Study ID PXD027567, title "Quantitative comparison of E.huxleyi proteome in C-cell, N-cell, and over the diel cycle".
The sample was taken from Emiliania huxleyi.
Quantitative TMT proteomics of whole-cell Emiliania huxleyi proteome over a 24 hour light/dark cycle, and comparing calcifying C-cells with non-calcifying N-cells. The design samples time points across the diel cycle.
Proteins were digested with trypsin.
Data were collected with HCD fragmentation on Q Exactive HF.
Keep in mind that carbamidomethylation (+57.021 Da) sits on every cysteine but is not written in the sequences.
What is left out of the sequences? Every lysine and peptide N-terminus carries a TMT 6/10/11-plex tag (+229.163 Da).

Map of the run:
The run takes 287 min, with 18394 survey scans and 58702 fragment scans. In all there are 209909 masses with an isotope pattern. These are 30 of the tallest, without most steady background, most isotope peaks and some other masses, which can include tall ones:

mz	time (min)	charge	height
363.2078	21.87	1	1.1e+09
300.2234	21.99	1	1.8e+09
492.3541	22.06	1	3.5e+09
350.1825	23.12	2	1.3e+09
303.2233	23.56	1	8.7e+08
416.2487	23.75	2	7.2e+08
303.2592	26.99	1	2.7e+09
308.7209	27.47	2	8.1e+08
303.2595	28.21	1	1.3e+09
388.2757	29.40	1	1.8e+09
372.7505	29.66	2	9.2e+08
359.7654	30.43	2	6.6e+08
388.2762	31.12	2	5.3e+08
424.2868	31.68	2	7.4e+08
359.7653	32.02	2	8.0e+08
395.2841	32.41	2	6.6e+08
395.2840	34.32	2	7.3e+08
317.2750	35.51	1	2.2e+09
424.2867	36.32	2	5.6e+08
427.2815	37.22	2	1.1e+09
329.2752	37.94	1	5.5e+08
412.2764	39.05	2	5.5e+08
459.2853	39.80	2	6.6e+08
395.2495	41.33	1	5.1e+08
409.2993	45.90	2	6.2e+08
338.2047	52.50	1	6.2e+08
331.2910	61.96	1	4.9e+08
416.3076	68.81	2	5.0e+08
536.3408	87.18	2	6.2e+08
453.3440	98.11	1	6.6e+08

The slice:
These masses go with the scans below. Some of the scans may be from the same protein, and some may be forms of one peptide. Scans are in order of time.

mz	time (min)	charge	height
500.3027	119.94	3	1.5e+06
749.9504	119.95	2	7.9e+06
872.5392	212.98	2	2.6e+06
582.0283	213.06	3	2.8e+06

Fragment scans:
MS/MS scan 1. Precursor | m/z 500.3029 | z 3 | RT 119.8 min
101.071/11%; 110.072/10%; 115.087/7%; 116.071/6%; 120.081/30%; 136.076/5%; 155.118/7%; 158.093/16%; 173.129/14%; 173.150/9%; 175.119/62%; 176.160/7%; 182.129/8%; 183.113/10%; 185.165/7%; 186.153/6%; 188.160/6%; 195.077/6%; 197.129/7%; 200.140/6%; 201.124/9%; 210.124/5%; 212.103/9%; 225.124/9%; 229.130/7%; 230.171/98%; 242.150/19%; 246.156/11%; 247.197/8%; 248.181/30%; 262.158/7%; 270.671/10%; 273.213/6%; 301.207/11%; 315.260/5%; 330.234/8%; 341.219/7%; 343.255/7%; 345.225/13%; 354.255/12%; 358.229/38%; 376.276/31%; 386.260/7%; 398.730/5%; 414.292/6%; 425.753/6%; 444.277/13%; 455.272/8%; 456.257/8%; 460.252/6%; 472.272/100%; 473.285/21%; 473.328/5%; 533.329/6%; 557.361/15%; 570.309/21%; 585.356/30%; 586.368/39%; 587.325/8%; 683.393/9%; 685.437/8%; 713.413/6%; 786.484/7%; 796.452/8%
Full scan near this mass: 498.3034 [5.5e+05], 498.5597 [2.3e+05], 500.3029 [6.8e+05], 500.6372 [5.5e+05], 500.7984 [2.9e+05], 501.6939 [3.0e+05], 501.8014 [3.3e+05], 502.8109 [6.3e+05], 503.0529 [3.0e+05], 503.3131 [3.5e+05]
Labelled peaks: 101.071 Imm-Q, 158.093 y1-NH3, 173.129 int(TV-CO), 175.119 y1, 183.113 int(TV-H2O), 201.124 int(TV), 229.130 y2-NH3, 230.171 tag ion, 242.150 int(LQ), 246.156 y2, 330.234 a1, 341.219 int(VIQ), 345.225 y3, 358.229 b1, 444.277 a2, 455.272 y4-H2O, 456.257 y4-NH3, 472.272 b2, 473.285 y4, 557.361 a3, 585.356 b3, 586.368 y5, 685.437 y6, 713.413 b4, 786.484 y7, 796.452 b5-H2O
Top candidate: QNLQTVIQVAR [0.99]
Source protein: Clathrin heavy chain linker core motif domain-containing protein (EHUX00137_LOCUS25316, A0A7S3SR03)

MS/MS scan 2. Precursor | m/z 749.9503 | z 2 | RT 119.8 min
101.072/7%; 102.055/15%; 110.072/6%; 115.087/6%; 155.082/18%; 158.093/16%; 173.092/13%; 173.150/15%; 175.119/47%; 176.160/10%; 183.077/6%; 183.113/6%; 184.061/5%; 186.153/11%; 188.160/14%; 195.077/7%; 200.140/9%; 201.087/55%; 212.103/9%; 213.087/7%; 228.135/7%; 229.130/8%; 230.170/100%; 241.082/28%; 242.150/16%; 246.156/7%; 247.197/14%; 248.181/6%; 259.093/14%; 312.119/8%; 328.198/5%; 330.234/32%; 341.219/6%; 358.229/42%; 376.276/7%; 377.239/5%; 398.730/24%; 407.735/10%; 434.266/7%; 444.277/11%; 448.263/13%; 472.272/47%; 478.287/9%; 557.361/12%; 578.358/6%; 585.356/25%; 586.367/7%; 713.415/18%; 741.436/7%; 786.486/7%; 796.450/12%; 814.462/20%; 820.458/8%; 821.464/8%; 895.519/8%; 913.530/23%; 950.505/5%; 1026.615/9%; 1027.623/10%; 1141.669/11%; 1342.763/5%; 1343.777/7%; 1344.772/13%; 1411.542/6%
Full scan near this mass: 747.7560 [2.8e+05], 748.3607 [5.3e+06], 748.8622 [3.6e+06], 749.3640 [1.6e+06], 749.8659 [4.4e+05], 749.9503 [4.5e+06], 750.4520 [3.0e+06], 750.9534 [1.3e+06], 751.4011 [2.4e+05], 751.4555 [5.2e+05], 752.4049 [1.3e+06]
The same neutral mass as scan 1, in a different charge state and at about the same time. Recurring here: that scan's b1, b2, b3, b4, y1, y2, y5 and y7.
Labelled peaks: 101.072 Imm-Q, 158.093 y1-NH3, 175.119 y1, 200.140 int(NL-CO), 228.135 int(NL), 229.130 y2-NH3, 230.170 tag ion, 242.150 int(LQ), 246.156 y2, 328.198 y3-NH3, 330.234 a1, 341.219 int(VIQ), 358.229 b1, 444.277 a2, 472.272 b2, 557.361 a3, 585.356 b3, 586.367 y5, 713.415 b4, 741.436 parent-NH3++, 786.486 y7, 796.450 b5-H2O, 814.462 b5, 895.519 b6-H2O, 913.530 b6, 1026.615 b7, 1027.623 y9, 1141.669 y10
Top candidate: QNLQTVIQVAR [0.99]
Source protein: Clathrin heavy chain linker core motif domain-containing protein (EHUX00137_LOCUS25316, A0A7S3SR03)

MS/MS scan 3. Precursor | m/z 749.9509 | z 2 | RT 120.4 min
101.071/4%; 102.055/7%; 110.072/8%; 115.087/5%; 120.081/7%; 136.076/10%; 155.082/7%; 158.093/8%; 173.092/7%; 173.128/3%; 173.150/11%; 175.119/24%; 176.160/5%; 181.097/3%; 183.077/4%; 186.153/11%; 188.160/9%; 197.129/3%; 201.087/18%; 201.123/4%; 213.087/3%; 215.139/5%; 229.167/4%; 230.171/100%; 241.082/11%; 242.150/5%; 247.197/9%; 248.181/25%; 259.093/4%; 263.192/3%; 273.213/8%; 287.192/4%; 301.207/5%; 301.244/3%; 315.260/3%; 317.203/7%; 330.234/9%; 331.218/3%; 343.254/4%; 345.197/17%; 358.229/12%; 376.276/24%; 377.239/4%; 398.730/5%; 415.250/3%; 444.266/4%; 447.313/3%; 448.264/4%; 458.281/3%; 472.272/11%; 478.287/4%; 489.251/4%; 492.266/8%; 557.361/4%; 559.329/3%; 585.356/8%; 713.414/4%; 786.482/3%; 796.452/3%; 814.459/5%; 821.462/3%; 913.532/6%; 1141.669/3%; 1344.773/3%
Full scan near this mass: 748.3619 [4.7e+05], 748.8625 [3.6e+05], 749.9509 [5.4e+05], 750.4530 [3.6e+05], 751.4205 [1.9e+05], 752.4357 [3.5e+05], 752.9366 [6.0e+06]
Same neutral mass as scan 1, in a different charge state. Shared peaks include scan 1's b1, b2, b3, b4, y1 and y7.
Labelled peaks: 101.071 Imm-Q, 158.093 y1-NH3, 175.119 y1, 230.171 tag ion, 330.234 a1, 358.229 b1, 472.272 b2, 557.361 a3, 585.356 b3, 713.414 b4, 786.482 y7, 796.452 b5-H2O, 814.459 b5, 913.532 b6, 1141.669 y10
Top candidate: QNLQTVIQVAR [0.99]
Source protein: Clathrin heavy chain linker core motif domain-containing protein (EHUX00137_LOCUS25316, A0A7S3SR03)

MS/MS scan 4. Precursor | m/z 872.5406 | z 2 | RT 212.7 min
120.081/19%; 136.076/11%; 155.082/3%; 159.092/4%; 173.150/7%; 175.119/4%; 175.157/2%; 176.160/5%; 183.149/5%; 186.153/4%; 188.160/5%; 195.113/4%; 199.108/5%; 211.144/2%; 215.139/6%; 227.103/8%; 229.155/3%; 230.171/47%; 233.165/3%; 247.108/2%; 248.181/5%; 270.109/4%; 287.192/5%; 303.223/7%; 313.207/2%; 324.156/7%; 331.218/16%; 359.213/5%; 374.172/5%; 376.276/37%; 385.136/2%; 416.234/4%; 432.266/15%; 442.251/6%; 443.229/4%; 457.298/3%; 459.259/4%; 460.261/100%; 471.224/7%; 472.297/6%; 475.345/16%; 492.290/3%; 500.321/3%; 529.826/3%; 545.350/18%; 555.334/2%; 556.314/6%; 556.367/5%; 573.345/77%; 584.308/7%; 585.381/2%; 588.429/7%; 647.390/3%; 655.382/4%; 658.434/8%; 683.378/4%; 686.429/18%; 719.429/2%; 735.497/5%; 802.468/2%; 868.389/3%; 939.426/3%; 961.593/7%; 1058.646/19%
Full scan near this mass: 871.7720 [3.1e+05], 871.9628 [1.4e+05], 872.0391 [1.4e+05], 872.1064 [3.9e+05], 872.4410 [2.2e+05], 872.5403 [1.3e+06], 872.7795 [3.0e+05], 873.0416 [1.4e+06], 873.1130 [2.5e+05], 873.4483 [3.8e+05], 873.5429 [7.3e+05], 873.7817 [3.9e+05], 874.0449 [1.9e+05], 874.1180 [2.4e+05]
Labelled peaks: 120.081 Imm-F, 183.149 int(IP-CO), 195.113 int(PP), 199.108 int(PE-CO), 211.144 int(IP), 227.103 int(PE), 230.171 tag ion, 303.223 a1, 324.156 int(PPE), 331.218 b1, 374.172 int(PEF), 376.276 y1, 432.266 a2, 442.251 b2-H2O, 460.261 b2, 471.224 int(PPEF), 472.297 y6-H2O++, 475.345 y2, 529.826 y7++, 545.350 a3, 555.334 b3-H2O, 573.345 b3, 584.308 int(PPEFL), 588.429 y3, 658.434 a4, 683.378 int(PPEFLV), 686.429 b4, 735.497 y4, 961.593 y6, 1058.646 y7
Top candidate: TELIPPEFLVK [0.99]
Source protein: Clathrin heavy chain linker core motif domain-containing protein (EHUX00137_LOCUS25316, A0A7S3SR03)

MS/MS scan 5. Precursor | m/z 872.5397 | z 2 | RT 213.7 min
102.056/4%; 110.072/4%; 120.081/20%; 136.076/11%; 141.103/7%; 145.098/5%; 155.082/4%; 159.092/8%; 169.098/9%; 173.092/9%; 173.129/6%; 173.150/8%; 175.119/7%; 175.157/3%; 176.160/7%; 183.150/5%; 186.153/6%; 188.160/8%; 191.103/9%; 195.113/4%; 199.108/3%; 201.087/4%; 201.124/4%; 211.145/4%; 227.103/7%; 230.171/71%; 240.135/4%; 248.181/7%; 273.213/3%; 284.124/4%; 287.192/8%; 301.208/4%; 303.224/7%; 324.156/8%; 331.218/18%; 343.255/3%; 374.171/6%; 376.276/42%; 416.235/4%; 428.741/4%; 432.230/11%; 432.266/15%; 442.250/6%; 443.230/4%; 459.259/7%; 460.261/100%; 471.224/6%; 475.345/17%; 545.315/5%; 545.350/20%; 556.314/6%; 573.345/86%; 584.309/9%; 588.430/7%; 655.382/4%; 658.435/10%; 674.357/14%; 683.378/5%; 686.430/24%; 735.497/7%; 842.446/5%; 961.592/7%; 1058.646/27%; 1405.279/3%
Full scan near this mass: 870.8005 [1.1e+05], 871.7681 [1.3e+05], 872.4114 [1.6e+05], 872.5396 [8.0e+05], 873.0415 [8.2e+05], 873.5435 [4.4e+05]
Same precursor as scan 4. Shared peaks include that scan's b3, b4, y1, y2, y3, y4, y6 and y7.
Labelled peaks: 102.056 Imm-E, 120.081 Imm-F, 183.150 int(IP-CO), 195.113 int(PP), 199.108 int(PE-CO), 211.145 int(IP), 227.103 int(PE), 230.171 tag ion, 303.224 a1, 324.156 int(PPE), 331.218 b1, 374.171 int(PEF), 376.276 y1, 432.266 a2, 442.250 b2-H2O, 460.261 b2, 471.224 int(PPEF), 475.345 y2, 545.350 a3, 573.345 b3, 584.309 int(PPEFL), 588.430 y3, 658.435 a4, 683.378 int(PPEFLV), 686.430 b4, 735.497 y4, 961.592 y6, 1058.646 y7
Top candidate: TELIPPEFLVK [0.99]
Source protein: Clathrin heavy chain linker core motif domain-containing protein (EHUX00137_LOCUS25316, A0A7S3SR03)

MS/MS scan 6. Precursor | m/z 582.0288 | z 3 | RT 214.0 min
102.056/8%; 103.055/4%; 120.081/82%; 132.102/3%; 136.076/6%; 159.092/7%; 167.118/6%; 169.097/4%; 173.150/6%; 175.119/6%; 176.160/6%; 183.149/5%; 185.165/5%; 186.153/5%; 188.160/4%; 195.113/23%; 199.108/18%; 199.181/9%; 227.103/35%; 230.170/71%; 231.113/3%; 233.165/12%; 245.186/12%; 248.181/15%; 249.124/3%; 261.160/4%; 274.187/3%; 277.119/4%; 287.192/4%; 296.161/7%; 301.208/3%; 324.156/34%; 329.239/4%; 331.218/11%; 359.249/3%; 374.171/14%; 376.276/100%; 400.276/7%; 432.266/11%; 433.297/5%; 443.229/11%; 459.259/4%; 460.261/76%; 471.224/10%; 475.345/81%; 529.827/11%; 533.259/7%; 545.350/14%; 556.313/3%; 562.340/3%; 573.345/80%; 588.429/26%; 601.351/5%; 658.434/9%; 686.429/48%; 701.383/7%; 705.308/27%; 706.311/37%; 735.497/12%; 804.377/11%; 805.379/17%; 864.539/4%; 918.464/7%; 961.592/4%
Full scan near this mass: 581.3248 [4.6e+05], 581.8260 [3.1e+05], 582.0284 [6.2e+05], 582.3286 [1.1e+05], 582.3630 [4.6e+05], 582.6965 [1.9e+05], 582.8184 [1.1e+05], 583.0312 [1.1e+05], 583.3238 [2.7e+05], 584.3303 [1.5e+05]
The same neutral mass as scan 5, in a different charge state and at about the same time. Recurring here: that scan's b2, b3, b4, y1, y2, y3, y4 and y6.
Labelled peaks: 102.056 Imm-E, 120.081 Imm-F, 167.118 int(PP-CO), 195.113 int(PP), 199.108 int(PE-CO), 227.103 int(PE), 230.170 tag ion, 233.165 int(FL-CO), 249.124 int(EF-CO), 261.160 int(FL), 277.119 int(EF), 324.156 int(PPE), 331.218 b1, 359.249 y1-NH3, 374.171 int(PEF), 376.276 y1, 432.266 a2, 460.261 b2, 471.224 int(PPEF), 475.345 y2, 529.827 y7++, 545.350 a3, 573.345 b3, 588.429 y3, 658.434 a4, 686.429 b4, 735.497 y4, 864.539 y5, 961.592 y6
Top candidate: TELIPPEFLVK [0.99]
Source protein: Clathrin heavy chain linker core motif domain-containing protein (EHUX00137_LOCUS25316, A0A7S3SR03)

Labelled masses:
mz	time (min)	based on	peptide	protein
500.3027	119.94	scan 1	QNLQTVIQVAR	Clathrin heavy chain linker core motif domain-containing protein (A0A7S3SR03)
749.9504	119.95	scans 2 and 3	QNLQTVIQVAR	Clathrin heavy chain linker core motif domain-containing protein (A0A7S3SR03)
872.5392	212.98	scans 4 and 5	TELIPPEFLVK	Clathrin heavy chain linker core motif domain-containing protein (A0A7S3SR03)
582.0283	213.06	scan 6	TELIPPEFLVK	Clathrin heavy chain linker core motif domain-containing protein (A0A7S3SR03)

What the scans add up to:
- Scans 1, 2, 3, 4, 5 and 6: 2 peptides of Clathrin heavy chain linker core motif domain-containing protein (EHUX00137_LOCUS25316, A0A7S3SR03). These scans cover residues 676-686 and 710-720 of its 1713 residues.